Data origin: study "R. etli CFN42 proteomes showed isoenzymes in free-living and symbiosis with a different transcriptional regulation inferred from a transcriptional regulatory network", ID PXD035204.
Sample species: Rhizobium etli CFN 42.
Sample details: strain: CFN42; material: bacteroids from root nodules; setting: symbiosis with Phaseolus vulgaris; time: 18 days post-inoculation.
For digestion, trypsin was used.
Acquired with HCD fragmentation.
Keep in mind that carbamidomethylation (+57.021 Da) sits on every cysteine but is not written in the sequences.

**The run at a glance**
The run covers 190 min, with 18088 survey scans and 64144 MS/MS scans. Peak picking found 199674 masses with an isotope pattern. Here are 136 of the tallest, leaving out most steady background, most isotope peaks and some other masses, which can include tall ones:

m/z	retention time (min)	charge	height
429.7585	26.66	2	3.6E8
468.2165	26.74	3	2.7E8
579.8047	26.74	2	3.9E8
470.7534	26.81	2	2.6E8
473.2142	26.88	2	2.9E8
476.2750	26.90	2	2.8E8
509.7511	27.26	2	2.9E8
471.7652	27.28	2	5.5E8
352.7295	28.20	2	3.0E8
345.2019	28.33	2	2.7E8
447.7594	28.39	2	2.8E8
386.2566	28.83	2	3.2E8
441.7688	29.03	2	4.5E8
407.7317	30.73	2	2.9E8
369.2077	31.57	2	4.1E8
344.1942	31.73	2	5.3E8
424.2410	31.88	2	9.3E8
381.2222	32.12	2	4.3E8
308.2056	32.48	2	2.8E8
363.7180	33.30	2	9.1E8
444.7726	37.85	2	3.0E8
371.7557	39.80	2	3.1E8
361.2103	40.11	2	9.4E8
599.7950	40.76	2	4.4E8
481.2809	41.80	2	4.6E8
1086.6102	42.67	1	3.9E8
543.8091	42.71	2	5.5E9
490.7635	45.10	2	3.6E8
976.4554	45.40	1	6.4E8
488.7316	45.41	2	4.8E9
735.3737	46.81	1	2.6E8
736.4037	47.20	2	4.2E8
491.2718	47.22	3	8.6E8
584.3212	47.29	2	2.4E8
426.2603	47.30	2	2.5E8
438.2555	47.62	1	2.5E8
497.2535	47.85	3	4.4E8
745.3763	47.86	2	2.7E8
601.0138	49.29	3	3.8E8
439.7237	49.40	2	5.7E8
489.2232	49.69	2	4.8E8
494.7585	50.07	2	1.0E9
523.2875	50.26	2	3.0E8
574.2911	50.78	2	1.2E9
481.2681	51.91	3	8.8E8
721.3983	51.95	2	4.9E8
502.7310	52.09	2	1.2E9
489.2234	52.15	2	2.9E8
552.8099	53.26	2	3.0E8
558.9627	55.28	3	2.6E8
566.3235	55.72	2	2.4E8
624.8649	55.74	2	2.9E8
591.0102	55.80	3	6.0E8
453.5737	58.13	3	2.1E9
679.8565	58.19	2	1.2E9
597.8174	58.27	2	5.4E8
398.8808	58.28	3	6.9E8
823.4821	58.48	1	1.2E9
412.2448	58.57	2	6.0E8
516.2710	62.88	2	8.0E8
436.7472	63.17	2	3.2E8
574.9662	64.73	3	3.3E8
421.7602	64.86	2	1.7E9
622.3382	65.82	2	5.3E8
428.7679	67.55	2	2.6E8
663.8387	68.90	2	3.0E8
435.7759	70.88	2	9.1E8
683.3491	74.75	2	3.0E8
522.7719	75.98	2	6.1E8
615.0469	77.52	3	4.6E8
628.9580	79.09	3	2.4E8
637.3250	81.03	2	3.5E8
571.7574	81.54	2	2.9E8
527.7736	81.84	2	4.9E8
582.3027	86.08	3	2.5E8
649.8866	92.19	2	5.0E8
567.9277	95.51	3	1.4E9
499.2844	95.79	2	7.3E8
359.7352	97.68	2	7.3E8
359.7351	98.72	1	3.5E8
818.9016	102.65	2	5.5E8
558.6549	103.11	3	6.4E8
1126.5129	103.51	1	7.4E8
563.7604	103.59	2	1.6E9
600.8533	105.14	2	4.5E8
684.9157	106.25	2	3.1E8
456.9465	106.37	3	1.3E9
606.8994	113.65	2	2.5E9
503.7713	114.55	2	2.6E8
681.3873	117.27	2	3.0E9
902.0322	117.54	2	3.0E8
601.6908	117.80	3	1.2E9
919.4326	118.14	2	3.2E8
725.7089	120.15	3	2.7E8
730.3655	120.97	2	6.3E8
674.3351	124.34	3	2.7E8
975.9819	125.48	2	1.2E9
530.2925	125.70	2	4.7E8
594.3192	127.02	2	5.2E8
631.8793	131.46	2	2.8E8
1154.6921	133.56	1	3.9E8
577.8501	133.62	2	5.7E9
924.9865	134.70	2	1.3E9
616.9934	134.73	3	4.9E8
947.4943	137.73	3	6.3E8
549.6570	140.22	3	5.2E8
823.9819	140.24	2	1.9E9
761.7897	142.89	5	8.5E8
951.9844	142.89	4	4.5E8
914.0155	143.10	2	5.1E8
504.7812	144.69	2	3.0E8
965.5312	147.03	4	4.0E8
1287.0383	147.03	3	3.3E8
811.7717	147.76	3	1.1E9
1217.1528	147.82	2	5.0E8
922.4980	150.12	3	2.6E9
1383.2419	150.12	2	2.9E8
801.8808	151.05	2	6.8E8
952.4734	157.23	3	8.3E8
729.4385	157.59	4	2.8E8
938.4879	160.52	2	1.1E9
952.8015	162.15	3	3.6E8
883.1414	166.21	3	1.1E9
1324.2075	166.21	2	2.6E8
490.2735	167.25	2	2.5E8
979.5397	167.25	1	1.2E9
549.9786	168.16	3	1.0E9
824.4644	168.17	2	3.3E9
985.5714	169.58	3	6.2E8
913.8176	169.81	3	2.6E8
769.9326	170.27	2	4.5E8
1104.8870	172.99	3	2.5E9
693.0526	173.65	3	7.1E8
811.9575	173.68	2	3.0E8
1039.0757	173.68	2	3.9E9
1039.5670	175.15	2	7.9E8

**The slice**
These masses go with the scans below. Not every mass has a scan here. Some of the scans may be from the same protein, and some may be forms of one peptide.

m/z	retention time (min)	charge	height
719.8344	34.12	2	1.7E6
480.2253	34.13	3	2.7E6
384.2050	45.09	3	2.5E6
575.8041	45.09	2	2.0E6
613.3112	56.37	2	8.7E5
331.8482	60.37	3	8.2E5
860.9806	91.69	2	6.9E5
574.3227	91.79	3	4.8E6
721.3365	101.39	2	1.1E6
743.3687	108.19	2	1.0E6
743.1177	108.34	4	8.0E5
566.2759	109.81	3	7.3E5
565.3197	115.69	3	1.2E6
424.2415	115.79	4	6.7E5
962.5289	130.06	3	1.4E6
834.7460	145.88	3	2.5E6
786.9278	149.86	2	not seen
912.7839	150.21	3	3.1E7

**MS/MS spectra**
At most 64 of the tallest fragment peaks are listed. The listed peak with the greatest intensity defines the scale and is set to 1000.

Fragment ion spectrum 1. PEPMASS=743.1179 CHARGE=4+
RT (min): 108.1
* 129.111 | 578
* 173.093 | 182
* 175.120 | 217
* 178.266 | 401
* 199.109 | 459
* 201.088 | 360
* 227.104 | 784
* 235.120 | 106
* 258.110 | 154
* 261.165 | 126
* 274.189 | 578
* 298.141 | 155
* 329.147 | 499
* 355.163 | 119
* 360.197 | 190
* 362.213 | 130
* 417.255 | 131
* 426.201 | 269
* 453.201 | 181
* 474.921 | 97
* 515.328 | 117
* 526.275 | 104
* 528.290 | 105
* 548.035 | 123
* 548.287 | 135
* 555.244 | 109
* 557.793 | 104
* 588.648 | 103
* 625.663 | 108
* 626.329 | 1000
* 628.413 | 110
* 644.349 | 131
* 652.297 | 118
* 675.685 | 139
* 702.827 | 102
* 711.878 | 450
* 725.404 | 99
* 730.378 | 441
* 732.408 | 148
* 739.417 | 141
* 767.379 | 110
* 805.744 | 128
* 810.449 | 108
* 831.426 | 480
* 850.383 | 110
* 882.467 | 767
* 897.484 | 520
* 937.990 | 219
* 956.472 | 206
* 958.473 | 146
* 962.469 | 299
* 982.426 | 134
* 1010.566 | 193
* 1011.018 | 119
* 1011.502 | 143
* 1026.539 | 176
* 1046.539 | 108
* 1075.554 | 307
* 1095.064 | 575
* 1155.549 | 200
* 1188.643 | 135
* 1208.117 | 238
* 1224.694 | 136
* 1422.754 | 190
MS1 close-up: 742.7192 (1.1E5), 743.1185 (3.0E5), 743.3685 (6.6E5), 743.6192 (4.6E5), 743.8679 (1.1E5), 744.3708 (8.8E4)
Fragment annotation: y1 +R = 175.120; y2 +V = 274.189; y4 +HD = 526.275; y7 +PAH = 831.426; y8 +M = 962.469; y9 +I = 1075.554; y10 +L = 1188.643; y12 +PH = 1422.754; y12²⁺ = 711.878; y12³⁺ = 474.921; y15²⁺ +PML = 882.467; y15³⁺ = 588.648; y17²⁺ +EQ = 1011.018; y18²⁺ +A = 1046.539; y19²⁺ +P = 1095.064; y19³⁺ = 730.378; y21²⁺ +PE = 1208.117; y21³⁺ = 805.744; b2 +AE = 201.088; b3 +Q = 329.147; b4 +P = 426.201; b5 +E = 555.244; b6 +P = 652.297; y16-NH3²⁺ = 937.990; a2 = 173.093; int PE-CO = 199.109; int PE = 227.104; int PH = 235.120; int EQ = 258.110; int EPA = 298.141; int EQP = 355.163; int PEPE = 453.201
Interpretation: AEQPEPEPAEQPMLPHLIMPAHHDVR (0.99)
Source protein: Hypothetical conserved protein (RHE_PF00246, Q2JZ50)

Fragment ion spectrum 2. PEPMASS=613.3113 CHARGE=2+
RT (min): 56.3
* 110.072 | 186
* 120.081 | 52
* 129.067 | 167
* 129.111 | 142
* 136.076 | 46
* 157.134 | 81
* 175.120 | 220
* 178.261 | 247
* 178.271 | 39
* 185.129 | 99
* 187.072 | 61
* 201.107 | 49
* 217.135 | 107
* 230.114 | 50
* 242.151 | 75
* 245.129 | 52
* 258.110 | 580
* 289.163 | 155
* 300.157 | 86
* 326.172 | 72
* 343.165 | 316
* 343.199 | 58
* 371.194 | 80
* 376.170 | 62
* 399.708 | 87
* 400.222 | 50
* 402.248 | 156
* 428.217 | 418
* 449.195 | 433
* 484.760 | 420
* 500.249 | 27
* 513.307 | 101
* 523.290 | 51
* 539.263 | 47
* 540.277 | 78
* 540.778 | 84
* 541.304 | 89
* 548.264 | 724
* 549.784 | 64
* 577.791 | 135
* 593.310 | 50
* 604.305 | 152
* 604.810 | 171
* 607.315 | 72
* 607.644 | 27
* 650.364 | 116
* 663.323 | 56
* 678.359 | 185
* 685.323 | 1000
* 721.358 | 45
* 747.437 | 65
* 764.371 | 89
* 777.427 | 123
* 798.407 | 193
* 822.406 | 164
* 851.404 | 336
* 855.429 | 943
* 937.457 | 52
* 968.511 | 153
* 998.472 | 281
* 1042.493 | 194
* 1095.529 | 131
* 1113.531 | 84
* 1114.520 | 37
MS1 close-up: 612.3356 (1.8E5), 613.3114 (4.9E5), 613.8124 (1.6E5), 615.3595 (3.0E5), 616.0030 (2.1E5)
Fragment annotation: y1 +R = 175.120; y3 +GG = 289.163; y4 +C = 449.195; y5 +V = 548.264; y6 +H = 685.323; y6²⁺ = 343.165; y7 +L = 798.407; y7²⁺ = 399.708; y8 +G = 855.429; y9 +L = 968.511; y9²⁺ = 484.760; y11²⁺ +GE = 577.791; b2 +AG = 129.067; b3 +E = 258.110; b4 +L = 371.194; b5 +G = 428.217; b6 +L = 541.304; b7 +H = 678.359; b8 +V = 777.427; b9 +C = 937.457; y10-H2O²⁺ = 540.277; b6-H2O = 523.290; a3 = 230.114; a4 = 343.199; a5 = 400.222; a6 = 513.307; a7 = 650.364; precursor-H2O²⁺ = 604.305; int GE = 187.072; int GEL = 300.157; immonium H = 110.072; y10-H2O²⁺ iso1 = 540.778; precursor-H2O²⁺ iso1 = 604.810
Interpretation: AGELGLHVCGGR (0.99)
Source protein: Hypothetical conserved protein (RHE_PF00246, Q2JZ50)
Likely co-fragmented peptide: MPFSTSYHTR [z=2] - b3 = 376.170; y5 = 663.323; y6 = 764.371; y7 = 851.404; y8 = 998.472; y9 = 1095.529

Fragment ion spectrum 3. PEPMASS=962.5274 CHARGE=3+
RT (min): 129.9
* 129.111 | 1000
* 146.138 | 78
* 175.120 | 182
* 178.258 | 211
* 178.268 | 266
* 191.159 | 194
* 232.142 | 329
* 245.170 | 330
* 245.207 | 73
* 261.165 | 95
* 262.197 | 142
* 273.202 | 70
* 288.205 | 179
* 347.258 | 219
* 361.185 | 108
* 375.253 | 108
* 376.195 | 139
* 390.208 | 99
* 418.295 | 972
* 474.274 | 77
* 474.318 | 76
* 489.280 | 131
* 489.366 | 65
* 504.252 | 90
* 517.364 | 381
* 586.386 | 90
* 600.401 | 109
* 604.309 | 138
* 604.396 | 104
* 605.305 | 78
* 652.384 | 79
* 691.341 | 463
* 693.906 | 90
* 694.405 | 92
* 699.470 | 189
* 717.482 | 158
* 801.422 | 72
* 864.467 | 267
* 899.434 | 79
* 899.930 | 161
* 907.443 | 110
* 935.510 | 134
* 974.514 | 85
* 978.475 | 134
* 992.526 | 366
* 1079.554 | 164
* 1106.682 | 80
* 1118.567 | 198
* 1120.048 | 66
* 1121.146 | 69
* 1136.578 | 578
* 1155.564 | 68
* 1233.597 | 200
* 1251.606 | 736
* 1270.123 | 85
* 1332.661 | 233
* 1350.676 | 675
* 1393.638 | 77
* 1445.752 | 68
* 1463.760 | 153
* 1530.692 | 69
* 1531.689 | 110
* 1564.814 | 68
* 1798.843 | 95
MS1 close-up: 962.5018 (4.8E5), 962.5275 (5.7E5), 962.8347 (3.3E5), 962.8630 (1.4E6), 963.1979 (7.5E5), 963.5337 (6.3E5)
Fragment annotation: none made
Interpretation: unidentified

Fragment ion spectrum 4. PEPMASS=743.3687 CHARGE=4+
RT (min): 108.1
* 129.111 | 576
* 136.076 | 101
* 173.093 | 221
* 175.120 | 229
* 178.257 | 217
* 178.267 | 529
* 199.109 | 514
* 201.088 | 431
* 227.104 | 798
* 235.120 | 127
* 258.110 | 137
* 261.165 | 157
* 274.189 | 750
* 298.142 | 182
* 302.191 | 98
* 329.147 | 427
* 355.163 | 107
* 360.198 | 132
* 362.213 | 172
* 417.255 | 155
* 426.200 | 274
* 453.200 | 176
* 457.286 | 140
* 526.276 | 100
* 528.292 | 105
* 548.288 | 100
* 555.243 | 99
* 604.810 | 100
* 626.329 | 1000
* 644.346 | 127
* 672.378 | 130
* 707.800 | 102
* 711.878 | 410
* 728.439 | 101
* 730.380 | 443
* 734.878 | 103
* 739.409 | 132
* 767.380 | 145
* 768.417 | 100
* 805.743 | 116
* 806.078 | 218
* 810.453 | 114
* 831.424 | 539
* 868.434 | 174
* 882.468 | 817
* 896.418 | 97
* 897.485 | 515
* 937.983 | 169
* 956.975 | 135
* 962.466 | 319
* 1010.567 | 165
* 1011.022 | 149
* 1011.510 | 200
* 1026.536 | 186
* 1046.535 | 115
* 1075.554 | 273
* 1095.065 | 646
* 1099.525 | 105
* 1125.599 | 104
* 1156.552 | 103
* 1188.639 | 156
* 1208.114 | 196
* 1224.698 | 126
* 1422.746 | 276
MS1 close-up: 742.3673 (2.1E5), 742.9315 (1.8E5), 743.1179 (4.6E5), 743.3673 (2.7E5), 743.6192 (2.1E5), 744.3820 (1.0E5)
Fragment annotation: y1 +R = 175.120; y2 +V = 274.189; y4 +HD = 526.276; y7 +PAH = 831.424; y8 +M = 962.466; y9 +I = 1075.554; y10 +L = 1188.639; y12 +PH = 1422.746; y12²⁺ = 711.878; y13²⁺ +L = 768.417; y15²⁺ +PM = 882.468; y17²⁺ +EQ = 1011.022; y18²⁺ +A = 1046.535; y19²⁺ +P = 1095.065; y19³⁺ = 730.380; y21²⁺ +PE = 1208.114; y21³⁺ = 805.743; b2 +AE = 201.088; b3 +Q = 329.147; b4 +P = 426.200; b5 +E = 555.243; y16-NH3²⁺ = 937.983; a2 = 173.093; int PE-CO = 199.109; int PE = 227.104; int PH = 235.120; int EQ = 258.110; int EPA = 298.142; int EQP = 355.163; int PEPE = 453.200; y21³⁺ iso1 = 806.078
Interpretation: AEQPEPEPAEQPMLPHLIMPAHHDVR with an M+1 precursor (0.99)
Source protein: Hypothetical conserved protein (RHE_PF00246, Q2JZ50)

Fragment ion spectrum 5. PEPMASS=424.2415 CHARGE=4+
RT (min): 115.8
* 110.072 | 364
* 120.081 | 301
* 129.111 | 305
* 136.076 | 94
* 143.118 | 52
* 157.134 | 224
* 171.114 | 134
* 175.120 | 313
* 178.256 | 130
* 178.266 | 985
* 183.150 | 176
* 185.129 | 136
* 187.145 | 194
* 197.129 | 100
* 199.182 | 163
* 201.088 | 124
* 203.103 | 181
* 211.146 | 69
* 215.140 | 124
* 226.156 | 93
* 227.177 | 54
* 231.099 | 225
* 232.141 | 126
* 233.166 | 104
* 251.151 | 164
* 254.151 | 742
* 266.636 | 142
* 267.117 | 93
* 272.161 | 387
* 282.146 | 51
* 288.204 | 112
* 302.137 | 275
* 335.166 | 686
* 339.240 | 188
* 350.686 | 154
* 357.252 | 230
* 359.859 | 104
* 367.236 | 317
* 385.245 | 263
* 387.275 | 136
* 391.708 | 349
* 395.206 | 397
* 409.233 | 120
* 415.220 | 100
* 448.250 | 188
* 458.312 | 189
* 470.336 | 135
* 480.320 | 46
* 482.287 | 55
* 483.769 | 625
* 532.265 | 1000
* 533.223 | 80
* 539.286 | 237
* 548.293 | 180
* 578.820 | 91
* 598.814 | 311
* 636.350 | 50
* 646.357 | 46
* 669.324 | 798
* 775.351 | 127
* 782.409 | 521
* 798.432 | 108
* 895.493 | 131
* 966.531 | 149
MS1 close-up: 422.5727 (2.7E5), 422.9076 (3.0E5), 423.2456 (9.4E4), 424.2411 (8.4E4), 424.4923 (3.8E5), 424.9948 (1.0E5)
Fragment annotation: y1 +R = 175.120; y2 +G = 232.141; y3 +Y = 395.206; y4 +H = 532.265; y4²⁺ = 266.636; y5 +H = 669.324; y5²⁺ = 335.166; y6 +I = 782.409; y6²⁺ = 391.708; y7 +I = 895.493; y7²⁺ = 448.250; y8 +A = 966.531; y8²⁺ = 483.769; y9²⁺ +E = 548.293; y10²⁺ +T = 598.814; b2 +LG = 171.114; b3 +T = 272.161; b4 +L = 385.245; y9-H2O²⁺ = 539.286; y11-H2O²⁺ = 646.357; b3-H2O = 254.151; b4-H2O = 367.236; b5-H2O = 480.320; a2 = 143.118; a4 = 357.252; int AI-CO = 157.134; int AI = 185.129; int TL-CO = 187.145; int TL-H2O = 197.129; int LI-CO = 199.182; int EA = 201.088; int TE-CO = 203.103; int TL = 215.140; int LI = 227.177; int TE = 231.099; int IH = 251.151; int TEA = 302.137; int ITEA = 415.220; immonium H = 110.072; immonium Y = 136.076
Interpretation: LGTLITEAIIHHYGR (0.99)
Source protein: Hypothetical conserved protein (RHE_PF00246, Q2JZ50)

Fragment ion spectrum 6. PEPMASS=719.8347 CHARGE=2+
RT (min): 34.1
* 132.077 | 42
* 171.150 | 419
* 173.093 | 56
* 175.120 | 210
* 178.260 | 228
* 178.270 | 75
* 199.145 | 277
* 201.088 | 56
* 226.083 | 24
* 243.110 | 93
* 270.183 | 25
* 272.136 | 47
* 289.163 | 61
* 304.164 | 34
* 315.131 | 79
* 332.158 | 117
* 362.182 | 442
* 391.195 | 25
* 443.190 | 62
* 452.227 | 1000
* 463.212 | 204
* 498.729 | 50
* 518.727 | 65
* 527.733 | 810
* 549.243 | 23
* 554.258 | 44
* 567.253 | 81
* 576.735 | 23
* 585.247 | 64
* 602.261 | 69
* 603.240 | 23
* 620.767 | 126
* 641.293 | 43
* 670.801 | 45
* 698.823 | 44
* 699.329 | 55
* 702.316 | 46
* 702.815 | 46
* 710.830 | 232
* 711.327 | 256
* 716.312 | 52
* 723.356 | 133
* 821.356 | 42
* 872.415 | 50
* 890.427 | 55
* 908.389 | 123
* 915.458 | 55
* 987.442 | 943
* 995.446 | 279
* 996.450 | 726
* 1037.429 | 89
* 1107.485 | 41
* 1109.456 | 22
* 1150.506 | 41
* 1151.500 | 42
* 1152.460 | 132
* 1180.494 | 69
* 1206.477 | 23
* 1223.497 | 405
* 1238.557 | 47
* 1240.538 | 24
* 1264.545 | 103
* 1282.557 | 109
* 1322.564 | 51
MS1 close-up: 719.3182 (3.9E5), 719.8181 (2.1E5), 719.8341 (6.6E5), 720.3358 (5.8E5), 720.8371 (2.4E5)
Fragment annotation: y1 +R = 175.120; y3 +GG = 289.163; y4 +Y = 452.227; y5 +D = 567.253; y6 +R = 723.356; y6²⁺ = 362.182; y8²⁺ +SD = 463.212; y9²⁺ +E = 527.733; y10²⁺ +D = 585.247; y11²⁺ +A = 620.767; b2 +VV = 199.145; b3 +A = 270.183; b7 = 716.312; b8 +R = 872.415; b9 +D = 987.442; b10 +Y = 1150.506; b12 +GG = 1264.545; y3-NH3 = 272.136; y5-H2O = 549.243; y7-NH3 = 821.356; y8-NH3 = 908.389; y9-NH3 = 1037.429; y9-H2O²⁺ = 518.727; y10-NH3 = 1152.460; y10-NH3²⁺ = 576.735; y11-NH3 = 1223.497; y12-NH3 = 1322.564; a2 = 171.150; precursor-H2O²⁺ = 710.830; precursor-NH3²⁺ = 711.327; b10 iso1 = 1151.500
Interpretation: VVADESDRDYGGR (0.99)
Source protein: Iron(III) ABC transporter, ATP-binding protein (sfuC, Q2K2Y4)
Likely co-fragmented peptide: AENQPEQSYSER [z=2] - b2 = 201.088; y2 = 304.164; b3 = 315.131; y3 = 391.195; b4 = 443.190; y4 = 554.258; y5 = 641.293; y8 = 995.446

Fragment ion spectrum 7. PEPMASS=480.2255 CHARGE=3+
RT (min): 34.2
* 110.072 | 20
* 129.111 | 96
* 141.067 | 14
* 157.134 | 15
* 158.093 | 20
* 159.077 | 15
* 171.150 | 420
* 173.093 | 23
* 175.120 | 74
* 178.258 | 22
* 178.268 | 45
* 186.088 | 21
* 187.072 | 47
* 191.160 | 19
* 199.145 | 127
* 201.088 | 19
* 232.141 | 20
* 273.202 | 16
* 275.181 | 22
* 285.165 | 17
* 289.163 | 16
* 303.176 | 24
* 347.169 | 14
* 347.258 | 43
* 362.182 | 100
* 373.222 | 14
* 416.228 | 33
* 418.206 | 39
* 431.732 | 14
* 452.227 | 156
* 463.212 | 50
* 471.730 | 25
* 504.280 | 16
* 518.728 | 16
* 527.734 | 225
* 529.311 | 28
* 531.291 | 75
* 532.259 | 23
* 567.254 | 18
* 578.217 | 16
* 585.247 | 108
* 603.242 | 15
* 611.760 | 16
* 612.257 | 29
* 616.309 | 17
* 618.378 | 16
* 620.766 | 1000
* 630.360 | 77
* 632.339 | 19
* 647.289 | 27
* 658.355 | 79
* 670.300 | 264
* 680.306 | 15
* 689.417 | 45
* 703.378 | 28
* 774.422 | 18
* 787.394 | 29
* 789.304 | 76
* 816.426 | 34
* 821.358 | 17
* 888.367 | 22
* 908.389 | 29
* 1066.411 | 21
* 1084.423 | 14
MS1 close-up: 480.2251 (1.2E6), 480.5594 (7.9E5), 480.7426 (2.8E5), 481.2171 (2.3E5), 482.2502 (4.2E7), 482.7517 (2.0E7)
Same neutral mass as scan 6, at another charge and at about the same time. The peaks in common include scan 6's y3, y4, y5, y6²⁺, y8²⁺, y9²⁺, y10²⁺ and y11²⁺.
Fragment annotation: y1 +R = 175.120; y2 +G = 232.141; y3 +G = 289.163; y4 +Y = 452.227; y5 +D = 567.254; y6²⁺ +R = 362.182; y8²⁺ +SD = 463.212; y9²⁺ +E = 527.734; y10²⁺ +D = 585.247; y11²⁺ +A = 620.766; y12²⁺ +V = 670.300; b2 +VV = 199.145; y1-NH3 = 158.093; y7-NH3 = 821.358; y8-NH3 = 908.389; y9-H2O²⁺ = 518.728; y11-H2O²⁺ = 611.760; y11-NH3²⁺ = 612.257; a2 = 171.150; int AD-CO = 159.077; int AD = 187.072
Interpretation: VVADESDRDYGGR (0.99)
Source protein: Iron(III) ABC transporter, ATP-binding protein (sfuC, Q2K2Y4)

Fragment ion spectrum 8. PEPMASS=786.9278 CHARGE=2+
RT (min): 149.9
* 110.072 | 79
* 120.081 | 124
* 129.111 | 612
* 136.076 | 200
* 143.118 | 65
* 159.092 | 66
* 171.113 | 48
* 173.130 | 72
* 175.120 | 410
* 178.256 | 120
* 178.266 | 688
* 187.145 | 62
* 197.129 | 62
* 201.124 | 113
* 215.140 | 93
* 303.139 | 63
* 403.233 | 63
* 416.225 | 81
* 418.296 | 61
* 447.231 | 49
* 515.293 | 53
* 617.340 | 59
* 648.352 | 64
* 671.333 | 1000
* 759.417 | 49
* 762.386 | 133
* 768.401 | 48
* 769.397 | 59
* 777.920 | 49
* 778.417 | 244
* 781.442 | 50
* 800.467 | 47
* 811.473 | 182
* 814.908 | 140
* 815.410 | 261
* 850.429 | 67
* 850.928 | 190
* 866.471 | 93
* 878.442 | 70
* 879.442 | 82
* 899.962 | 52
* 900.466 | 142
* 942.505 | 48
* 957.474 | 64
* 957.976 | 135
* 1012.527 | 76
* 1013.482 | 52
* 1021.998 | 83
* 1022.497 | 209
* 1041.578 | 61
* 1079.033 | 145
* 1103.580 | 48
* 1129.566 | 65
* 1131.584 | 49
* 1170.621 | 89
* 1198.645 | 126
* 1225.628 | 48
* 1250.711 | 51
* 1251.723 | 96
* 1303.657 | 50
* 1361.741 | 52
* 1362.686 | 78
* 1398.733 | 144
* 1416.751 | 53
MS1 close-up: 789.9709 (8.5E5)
Fragment annotation: y1 +R = 175.120; y3 +LD = 403.233; y6 +MVE = 762.386; y9 +LLD = 1103.580; y11 +AE = 1303.657; y12 +I = 1416.751; b7 = 811.473; b8 +M = 942.505; b9 +V = 1041.578; b10 +E = 1170.621; b12 +LD = 1398.733; a1 = 129.111; precursor-H2O²⁺ = 777.920; precursor-NH3²⁺ = 778.417
Interpretation: RIAELLDMVELDR (0.99)
Source protein: Iron(III) ABC transporter, ATP-binding protein (sfuC, Q2K2Y4)

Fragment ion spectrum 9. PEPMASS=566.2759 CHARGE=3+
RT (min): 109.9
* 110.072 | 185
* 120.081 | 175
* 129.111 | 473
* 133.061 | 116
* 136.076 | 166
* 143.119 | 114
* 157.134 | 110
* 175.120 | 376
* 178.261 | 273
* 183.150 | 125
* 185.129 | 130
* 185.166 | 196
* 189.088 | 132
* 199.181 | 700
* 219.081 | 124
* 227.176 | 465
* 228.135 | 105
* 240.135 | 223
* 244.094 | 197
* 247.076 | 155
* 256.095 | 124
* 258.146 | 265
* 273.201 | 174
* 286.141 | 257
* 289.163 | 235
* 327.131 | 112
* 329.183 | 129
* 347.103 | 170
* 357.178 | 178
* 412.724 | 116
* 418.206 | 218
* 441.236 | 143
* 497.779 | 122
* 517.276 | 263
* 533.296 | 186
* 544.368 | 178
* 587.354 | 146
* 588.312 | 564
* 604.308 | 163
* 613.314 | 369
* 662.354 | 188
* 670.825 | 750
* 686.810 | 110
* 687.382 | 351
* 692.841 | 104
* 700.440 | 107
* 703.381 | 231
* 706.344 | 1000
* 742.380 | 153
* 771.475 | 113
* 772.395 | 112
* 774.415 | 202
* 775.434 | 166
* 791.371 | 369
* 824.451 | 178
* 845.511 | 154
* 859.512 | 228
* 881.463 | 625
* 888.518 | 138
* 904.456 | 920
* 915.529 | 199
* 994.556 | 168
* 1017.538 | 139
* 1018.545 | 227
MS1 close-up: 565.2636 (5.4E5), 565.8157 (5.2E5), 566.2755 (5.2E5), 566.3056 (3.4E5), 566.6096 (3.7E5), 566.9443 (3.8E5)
Fragment annotation: y1 +R = 175.120; y3 +GG = 289.163; y4 +E = 418.206; y5 +V = 517.276; y6 +A = 588.312; y7 +V = 687.382; y8²⁺ +H = 412.724; y9 +G = 881.463; y9²⁺ = 441.236; y10 +L = 994.556; y10²⁺ = 497.779; y11²⁺ +A = 533.296; y12²⁺ +C = 613.314; y13²⁺ +D = 670.825; y14²⁺ +A = 706.344; b3 +N[Deamidated]GL = 286.141; b4 +A = 357.178; y12-H2O²⁺ = 604.308; a3 = 258.146; a4 = 329.183; int LA-CO = 157.134; int LA = 185.129; int EGG = 244.094; int ADC = 347.103; immonium H = 110.072
Interpretation: N[Deamidated]GLADCALGHVAVEGGR (0.95)
Source protein: Iron(III) ABC transporter, ATP-binding protein (sfuC, Q2K2Y4)

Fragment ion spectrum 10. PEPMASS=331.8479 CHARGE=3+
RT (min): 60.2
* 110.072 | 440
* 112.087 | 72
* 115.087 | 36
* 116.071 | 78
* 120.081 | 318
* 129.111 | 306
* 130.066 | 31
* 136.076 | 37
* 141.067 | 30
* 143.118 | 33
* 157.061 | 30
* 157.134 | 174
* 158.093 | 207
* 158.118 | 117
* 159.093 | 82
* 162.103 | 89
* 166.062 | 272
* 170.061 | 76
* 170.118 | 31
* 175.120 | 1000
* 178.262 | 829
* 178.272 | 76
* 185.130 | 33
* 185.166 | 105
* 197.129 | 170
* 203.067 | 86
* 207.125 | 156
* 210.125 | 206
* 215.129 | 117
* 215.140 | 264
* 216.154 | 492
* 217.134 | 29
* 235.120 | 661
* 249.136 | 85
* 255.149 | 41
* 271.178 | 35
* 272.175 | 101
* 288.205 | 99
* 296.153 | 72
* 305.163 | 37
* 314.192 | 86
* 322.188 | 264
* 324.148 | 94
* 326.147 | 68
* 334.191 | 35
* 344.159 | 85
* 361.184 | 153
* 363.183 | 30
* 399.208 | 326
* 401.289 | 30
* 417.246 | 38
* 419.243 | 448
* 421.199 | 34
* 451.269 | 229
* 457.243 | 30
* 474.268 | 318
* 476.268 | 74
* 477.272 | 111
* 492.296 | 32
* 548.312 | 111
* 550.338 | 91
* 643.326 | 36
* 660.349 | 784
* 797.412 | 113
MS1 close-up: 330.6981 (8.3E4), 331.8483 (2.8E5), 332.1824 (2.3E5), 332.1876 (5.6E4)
Fragment annotation: y1 +R = 175.120; y3 +GE = 361.184; y4 +L = 474.268; y5 +W = 660.349; y6 +H = 797.412; y6²⁺ = 399.208; b2 +VP = 197.129; b3 +H = 334.191; y1-NH3 = 158.093; y3-NH3 = 344.159; y4-NH3 = 457.243; y5-NH3 = 643.326; int PHW = 421.199; immonium H = 110.072; immonium R-NH3 = 112.087; immonium W = 159.093
Interpretation: VPHWLGER (0.90)
Source protein: Hypothetical conserved protein (RHE_PF00246, Q2JZ50)

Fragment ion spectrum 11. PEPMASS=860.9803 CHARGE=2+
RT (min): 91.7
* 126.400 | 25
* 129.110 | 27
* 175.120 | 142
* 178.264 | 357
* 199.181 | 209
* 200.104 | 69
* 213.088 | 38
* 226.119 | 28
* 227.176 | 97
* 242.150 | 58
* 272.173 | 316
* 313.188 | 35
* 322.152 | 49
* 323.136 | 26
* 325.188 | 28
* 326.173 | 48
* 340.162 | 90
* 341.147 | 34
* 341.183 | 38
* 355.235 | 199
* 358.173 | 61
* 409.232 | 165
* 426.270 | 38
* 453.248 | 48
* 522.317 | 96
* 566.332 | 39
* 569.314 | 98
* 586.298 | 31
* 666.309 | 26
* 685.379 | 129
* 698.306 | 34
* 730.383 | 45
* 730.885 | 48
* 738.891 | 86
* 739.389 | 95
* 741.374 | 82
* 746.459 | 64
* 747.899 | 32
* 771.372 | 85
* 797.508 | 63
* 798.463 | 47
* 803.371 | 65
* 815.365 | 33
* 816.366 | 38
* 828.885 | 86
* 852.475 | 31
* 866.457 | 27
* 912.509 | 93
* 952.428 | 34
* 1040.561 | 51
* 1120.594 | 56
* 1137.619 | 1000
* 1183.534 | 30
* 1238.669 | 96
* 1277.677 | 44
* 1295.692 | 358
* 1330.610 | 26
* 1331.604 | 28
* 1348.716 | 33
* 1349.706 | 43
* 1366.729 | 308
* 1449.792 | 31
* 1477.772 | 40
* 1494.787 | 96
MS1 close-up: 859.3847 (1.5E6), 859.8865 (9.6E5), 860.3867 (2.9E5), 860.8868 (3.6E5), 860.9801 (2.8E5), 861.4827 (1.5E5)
Fragment annotation: y1 +R = 175.120; y2 +P = 272.173; y3 +H = 409.232; y4 +L = 522.317; y5 +Y = 685.379; y6 +L = 798.463; y7 +N = 912.509; y8 +Q = 1040.561; y9 +P = 1137.619; y9²⁺ = 569.314; y10 +T = 1238.669; y11 +G = 1295.692; y12 +A = 1366.729; y13 +Q = 1494.787; y13²⁺ = 747.899; b2 +LI = 227.176; b3 +Q = 355.235; b4 +A = 426.270; b13 = 1449.792; y9-NH3 = 1120.594; y11-H2O = 1277.677; y12-H2O = 1348.716; y12-NH3 = 1349.706; y13-NH3 = 1477.772; y13-H2O²⁺ = 738.891; y13-NH3²⁺ = 739.389; b6-H2O = 566.332; a2 = 199.181; precursor-NH3²⁺ = 852.475; int QA = 200.104; int PQ = 226.119; int IQ = 242.150; int IQA = 313.188; int PQN = 340.162; int QAGT = 358.173; int PQNL = 453.248
Interpretation: LIQAGTPQNLYLHPR (0.99)
Source protein: Iron(III) ABC transporter, ATP-binding protein (sfuC, Q2K2Y4)

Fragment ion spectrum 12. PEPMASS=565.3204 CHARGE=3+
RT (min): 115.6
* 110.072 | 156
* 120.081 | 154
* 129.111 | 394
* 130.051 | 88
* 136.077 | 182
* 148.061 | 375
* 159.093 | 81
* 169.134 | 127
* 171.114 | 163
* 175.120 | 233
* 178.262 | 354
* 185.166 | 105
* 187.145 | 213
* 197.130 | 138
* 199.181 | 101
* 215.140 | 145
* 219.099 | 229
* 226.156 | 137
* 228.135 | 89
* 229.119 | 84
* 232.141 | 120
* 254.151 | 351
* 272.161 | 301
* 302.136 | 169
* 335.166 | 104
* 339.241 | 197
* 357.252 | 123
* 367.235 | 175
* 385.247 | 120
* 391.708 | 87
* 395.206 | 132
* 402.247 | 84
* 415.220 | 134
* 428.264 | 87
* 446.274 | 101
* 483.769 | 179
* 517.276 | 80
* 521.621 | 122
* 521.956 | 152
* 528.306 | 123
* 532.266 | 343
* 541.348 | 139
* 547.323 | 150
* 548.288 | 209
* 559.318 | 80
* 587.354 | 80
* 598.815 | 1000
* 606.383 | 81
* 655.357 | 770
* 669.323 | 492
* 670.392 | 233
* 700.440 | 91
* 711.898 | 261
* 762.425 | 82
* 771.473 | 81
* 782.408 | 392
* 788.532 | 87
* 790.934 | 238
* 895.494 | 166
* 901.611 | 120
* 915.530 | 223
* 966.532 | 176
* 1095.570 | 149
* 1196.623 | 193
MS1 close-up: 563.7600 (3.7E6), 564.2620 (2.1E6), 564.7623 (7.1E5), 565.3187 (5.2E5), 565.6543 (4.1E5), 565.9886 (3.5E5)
The same neutral mass as scan 5, in a different charge state and at about the same time. Recurring here: scan 5's y5²⁺, y6, y6²⁺, y7, y8, y8²⁺, y9²⁺ and y10²⁺.
Fragment annotation: y1 +R = 175.120; y2 +G = 232.141; y3 +Y = 395.206; y4 +H = 532.266; y5 +H = 669.323; y5²⁺ = 335.166; y6 +I = 782.408; y6²⁺ = 391.708; y7 +I = 895.494; y8 +A = 966.532; y8²⁺ = 483.769; y9 +E = 1095.570; y9²⁺ = 548.288; y10 +T = 1196.623; y10²⁺ = 598.815; y11²⁺ +I = 655.357; y12²⁺ +L = 711.898; y13²⁺ +T = 762.425; y14²⁺ +G = 790.934; b2 +LG = 171.114; b3 +T = 272.161; b4 +L = 385.247; b3-H2O = 254.151; b4-H2O = 367.235; a4 = 357.252; precursor-H2O³⁺ = 559.318; int TL-CO = 187.145; int TL-H2O = 197.130; int TL = 215.140; int TEA = 302.136; int ITEA = 415.220; immonium H = 110.072; immonium Y = 136.077
Interpretation: LGTLITEAIIHHYGR (0.99)
Source protein: Hypothetical conserved protein (RHE_PF00246, Q2JZ50)

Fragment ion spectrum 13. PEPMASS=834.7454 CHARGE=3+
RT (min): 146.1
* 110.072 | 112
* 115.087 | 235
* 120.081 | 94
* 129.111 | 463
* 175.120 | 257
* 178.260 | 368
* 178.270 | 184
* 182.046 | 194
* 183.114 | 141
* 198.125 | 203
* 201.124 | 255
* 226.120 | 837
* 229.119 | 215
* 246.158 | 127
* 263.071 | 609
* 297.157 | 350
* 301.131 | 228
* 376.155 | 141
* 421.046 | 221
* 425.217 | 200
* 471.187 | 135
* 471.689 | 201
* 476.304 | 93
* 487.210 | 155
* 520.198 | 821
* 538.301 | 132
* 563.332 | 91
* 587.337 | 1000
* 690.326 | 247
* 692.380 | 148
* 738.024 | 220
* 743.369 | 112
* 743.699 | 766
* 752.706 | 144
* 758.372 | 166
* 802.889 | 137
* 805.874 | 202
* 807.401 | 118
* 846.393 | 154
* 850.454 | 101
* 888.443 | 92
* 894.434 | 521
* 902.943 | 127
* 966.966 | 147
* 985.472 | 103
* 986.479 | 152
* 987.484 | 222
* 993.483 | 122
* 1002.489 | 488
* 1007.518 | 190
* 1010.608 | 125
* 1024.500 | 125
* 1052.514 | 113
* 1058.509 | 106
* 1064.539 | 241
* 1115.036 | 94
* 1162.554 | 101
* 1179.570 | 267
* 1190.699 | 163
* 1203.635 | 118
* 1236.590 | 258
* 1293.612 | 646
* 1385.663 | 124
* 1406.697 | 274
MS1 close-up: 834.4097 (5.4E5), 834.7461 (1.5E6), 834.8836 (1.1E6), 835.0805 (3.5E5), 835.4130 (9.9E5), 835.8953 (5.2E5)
Fragment annotation: y1 +R = 175.120; y8 = 850.454; y10 +DS = 1052.514; b2 +YH = 301.131; b3 +W = 487.210; b8 = 986.479; immonium H = 110.072; immonium F = 120.081; b8 iso1 = 987.484
Interpretation: YHWLSEGLESFVDSPHAAIEGR with an M+2 precursor (0.60)
Source protein: Hypothetical conserved protein (RHE_PF00246, Q2JZ50), if the peptide is right

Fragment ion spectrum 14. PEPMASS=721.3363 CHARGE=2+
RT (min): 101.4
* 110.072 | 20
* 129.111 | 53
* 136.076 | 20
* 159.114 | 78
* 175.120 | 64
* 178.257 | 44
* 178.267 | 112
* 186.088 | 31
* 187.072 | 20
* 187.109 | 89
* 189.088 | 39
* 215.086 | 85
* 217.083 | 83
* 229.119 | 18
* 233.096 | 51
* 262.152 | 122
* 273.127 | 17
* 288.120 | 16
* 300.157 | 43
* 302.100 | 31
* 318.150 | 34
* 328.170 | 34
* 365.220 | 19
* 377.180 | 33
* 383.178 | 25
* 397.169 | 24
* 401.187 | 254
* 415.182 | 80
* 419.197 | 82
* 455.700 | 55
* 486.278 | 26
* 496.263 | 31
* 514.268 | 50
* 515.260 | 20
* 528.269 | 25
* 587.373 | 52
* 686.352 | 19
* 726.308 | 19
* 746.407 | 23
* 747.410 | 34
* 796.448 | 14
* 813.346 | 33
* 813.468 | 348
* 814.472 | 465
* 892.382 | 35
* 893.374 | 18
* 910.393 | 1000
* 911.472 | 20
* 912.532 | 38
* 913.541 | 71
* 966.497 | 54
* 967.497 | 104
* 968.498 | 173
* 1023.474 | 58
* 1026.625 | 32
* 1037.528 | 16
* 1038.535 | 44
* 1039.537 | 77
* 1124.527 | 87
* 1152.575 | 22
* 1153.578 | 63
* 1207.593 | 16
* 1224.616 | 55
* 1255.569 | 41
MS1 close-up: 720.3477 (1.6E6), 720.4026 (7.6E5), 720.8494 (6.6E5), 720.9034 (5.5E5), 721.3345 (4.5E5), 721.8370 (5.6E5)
Fragment annotation: y1 +R = 175.120; y2 +S = 262.152; y3 +D = 377.180; y6 +YAD = 726.308; y7 +S = 813.346; y8 +P = 910.393; y8²⁺ = 455.700; y9 +I = 1023.474; y10 +T = 1124.527; y11 +M = 1255.569; b2 +SV = 187.109; b3 +M = 318.150; b4 +T = 419.197; y8-H2O = 892.382; y8-NH3 = 893.374; b4-H2O = 401.187; b5-H2O = 514.268; a2 = 159.114; int AD = 187.072; int MT-H2O = 215.086; int MT = 233.096; int ADD = 302.100; immonium Y = 136.076
Interpretation: SVMTIPSYADDSR (0.99)
Source protein: DNA-directed DNA polymerase (RHE_CH04118, Q2K2S5)

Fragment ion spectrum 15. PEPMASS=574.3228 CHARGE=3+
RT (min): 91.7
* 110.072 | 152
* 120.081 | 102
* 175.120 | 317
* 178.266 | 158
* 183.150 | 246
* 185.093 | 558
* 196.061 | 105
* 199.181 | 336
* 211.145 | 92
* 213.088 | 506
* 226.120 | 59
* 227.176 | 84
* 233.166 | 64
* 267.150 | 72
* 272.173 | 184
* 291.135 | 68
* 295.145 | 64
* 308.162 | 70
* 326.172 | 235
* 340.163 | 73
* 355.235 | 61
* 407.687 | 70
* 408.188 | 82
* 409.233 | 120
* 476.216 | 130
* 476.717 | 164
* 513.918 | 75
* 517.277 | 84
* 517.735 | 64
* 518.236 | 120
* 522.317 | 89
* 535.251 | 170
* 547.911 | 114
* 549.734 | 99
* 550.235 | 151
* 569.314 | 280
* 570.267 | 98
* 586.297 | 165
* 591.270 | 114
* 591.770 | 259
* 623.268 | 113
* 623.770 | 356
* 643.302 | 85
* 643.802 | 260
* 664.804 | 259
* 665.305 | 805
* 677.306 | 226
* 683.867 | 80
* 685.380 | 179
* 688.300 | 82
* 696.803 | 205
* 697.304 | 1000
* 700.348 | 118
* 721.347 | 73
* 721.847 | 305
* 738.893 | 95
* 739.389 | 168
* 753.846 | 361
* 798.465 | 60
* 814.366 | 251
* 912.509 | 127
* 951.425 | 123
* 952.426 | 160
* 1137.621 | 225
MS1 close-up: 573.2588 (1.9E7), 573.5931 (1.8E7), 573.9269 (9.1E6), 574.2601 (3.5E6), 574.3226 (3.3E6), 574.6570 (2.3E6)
Same neutral mass as scan 11, at another charge and at about the same time. The peaks in common include scan 11's y2, y3, y4, y5, y6, y7, y9 and y9²⁺.
Fragment annotation: y1 +R = 175.120; y2 +P = 272.173; y3 +H = 409.233; y4 +L = 522.317; y5 +Y = 685.380; y6 +L = 798.465; y7 +N = 912.509; y9 +PQ = 1137.621; y9²⁺ = 569.314; y12²⁺ +AGT = 683.867; b2 +LI = 227.176; b3 +Q = 355.235; y13-H2O²⁺ = 738.893; y13-NH3²⁺ = 739.389; a2 = 199.181; int PQN = 340.163; immonium H = 110.072
Interpretation: LIQAGTPQNLYLHPR (0.99)
Source protein: Iron(III) ABC transporter, ATP-binding protein (sfuC, Q2K2Y4)

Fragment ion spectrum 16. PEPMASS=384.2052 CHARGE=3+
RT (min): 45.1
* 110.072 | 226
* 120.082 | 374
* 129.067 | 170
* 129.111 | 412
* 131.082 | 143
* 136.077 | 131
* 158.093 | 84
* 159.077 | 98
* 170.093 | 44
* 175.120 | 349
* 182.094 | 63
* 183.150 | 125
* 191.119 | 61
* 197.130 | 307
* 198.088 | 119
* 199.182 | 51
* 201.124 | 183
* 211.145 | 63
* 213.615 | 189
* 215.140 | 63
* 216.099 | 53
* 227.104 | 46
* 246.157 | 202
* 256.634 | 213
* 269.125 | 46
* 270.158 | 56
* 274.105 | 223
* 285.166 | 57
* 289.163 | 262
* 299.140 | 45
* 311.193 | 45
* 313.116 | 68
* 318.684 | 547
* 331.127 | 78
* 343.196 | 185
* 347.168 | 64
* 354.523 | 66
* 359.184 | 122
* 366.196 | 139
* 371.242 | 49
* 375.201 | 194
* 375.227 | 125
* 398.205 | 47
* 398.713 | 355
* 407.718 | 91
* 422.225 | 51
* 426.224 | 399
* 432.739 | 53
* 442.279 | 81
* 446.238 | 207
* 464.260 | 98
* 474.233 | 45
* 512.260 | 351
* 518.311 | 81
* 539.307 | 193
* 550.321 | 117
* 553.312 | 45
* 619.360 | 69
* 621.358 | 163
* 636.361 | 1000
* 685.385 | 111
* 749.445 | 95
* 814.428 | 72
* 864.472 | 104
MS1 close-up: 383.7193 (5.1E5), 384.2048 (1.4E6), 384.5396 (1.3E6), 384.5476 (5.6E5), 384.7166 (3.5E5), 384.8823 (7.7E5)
Fragment annotation: y1 +R = 175.120; y3 +GG = 289.163; y4 +H = 426.224; y4²⁺ = 213.615; y5 +L = 539.307; y5²⁺ = 270.158; y6 +P = 636.361; y6²⁺ = 318.684; y7 +L = 749.445; y7²⁺ = 375.227; y8 +D = 864.472; y8²⁺ = 432.739; b2 +AG = 129.067; b3 +S = 216.099; y1-NH3 = 158.093; b3-H2O = 198.088; b4-H2O = 269.125; int SA-CO = 131.082; int SA = 159.077; int LP-CO = 183.150; int LP = 211.145; int SAD = 274.105; int GSAD = 331.127; immonium H = 110.072
Interpretation: AGSADLPLHGGR (0.99)
Source protein: Hypothetical conserved protein (RHE_PF00246, Q2JZ50)

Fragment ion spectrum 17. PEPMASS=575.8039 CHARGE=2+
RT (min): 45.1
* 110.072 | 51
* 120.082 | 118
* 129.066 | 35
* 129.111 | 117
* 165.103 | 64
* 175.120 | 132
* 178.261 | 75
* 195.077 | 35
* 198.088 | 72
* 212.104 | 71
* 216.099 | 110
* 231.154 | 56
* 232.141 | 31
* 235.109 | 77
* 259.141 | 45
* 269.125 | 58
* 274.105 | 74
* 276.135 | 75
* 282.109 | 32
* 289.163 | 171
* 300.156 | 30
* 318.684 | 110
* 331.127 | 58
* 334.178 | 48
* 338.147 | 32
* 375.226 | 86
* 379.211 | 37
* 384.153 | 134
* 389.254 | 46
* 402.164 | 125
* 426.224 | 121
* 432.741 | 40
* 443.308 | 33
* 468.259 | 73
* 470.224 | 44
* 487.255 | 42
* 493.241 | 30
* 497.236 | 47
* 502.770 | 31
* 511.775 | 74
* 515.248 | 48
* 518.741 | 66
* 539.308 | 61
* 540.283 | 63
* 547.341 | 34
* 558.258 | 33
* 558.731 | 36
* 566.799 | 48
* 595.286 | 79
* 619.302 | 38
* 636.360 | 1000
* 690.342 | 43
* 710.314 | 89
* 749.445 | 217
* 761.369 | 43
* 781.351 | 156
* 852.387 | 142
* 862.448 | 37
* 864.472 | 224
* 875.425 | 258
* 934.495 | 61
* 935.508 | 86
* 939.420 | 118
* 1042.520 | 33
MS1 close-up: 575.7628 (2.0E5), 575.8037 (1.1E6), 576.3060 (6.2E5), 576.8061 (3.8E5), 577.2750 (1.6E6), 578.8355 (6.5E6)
Same neutral mass as scan 16, in a different charge state and at about the same time. The peaks in common include scan 16's y4, y5, y6, y6²⁺, y7, y7²⁺, y8 and y8²⁺.
Fragment annotation: y1 +R = 175.120; y2 +G = 232.141; y3 +G = 289.163; y4 +H = 426.224; y5 +L = 539.308; y6 +P = 636.360; y6²⁺ = 318.684; y7 +L = 749.445; y7²⁺ = 375.226; y8 +D = 864.472; y8²⁺ = 432.741; y9 +A = 935.508; y9²⁺ = 468.259; y10²⁺ +S = 511.775; y11²⁺ +G = 540.283; b2 +AG = 129.066; b3 +S = 216.099; b5 +AD = 402.164; b6 +L = 515.248; b9 +PLH = 862.448; y10-H2O²⁺ = 502.770; b3-H2O = 198.088; b4-H2O = 269.125; b5-H2O = 384.153; b6-H2O = 497.236; a6 = 487.255; precursor-H2O²⁺ = 566.799; int SAD = 274.105; int ADL = 300.156; int GSAD = 331.127; immonium H = 110.072
Interpretation: AGSADLPLHGGR (0.99)
Source protein: Hypothetical conserved protein (RHE_PF00246, Q2JZ50)

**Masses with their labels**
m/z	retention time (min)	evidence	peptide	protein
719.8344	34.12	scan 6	VVADESDRDYGGR	sfuC
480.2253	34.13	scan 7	VVADESDRDYGGR	sfuC
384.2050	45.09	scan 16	AGSADLPLHGGR	Hypothetical conserved protein (Q2JZ50)
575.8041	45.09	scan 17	AGSADLPLHGGR	Hypothetical conserved protein (Q2JZ50)
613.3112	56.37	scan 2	AGELGLHVCGGR	Hypothetical conserved protein (Q2JZ50)
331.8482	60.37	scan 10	VPHWLGER	Hypothetical conserved protein (Q2JZ50)
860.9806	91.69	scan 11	LIQAGTPQNLYLHPR	sfuC
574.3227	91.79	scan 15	LIQAGTPQNLYLHPR	sfuC
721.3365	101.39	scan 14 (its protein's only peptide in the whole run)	SVMTIPSYADDSR	DNA-directed DNA polymerase (Q2K2S5) (rests on one peptide)
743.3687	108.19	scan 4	AEQPEPEPAEQPMLPHLIMPAHHDVR with an M+1 precursor	Hypothetical conserved protein (Q2JZ50)
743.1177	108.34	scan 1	AEQPEPEPAEQPMLPHLIMPAHHDVR	Hypothetical conserved protein (Q2JZ50)
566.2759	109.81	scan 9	N[Deamidated]GLADCALGHVAVEGGR	sfuC
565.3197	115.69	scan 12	LGTLITEAIIHHYGR	Hypothetical conserved protein (Q2JZ50)
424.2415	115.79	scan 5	LGTLITEAIIHHYGR	Hypothetical conserved protein (Q2JZ50)
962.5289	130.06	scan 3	unknown	-
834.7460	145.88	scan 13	YHWLSEGLESFVDSPHAAIEGR with an M+2 precursor (uncertain)	Hypothetical conserved protein (Q2JZ50), if the peptide is right
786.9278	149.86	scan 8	RIAELLDMVELDR	sfuC
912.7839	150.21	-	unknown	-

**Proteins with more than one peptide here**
- Scans 1, 2, 4, 5, 10, 12, 16 and 17: 5 peptides of Hypothetical conserved protein (RHE_PF00246, Q2JZ50). These scans cover residues 5-24, 28-42, 87-98 and 237-262 of its 416 residues. Scan 13 may belong here too.
- Scans 6, 7, 8, 9, 11 and 15: 4 peptides of Iron(III) ABC transporter, ATP-binding protein (sfuC, Q2K2Y4). These scans cover residues 114-126, 214-228, 248-264 and 279-291 of its 345 residues.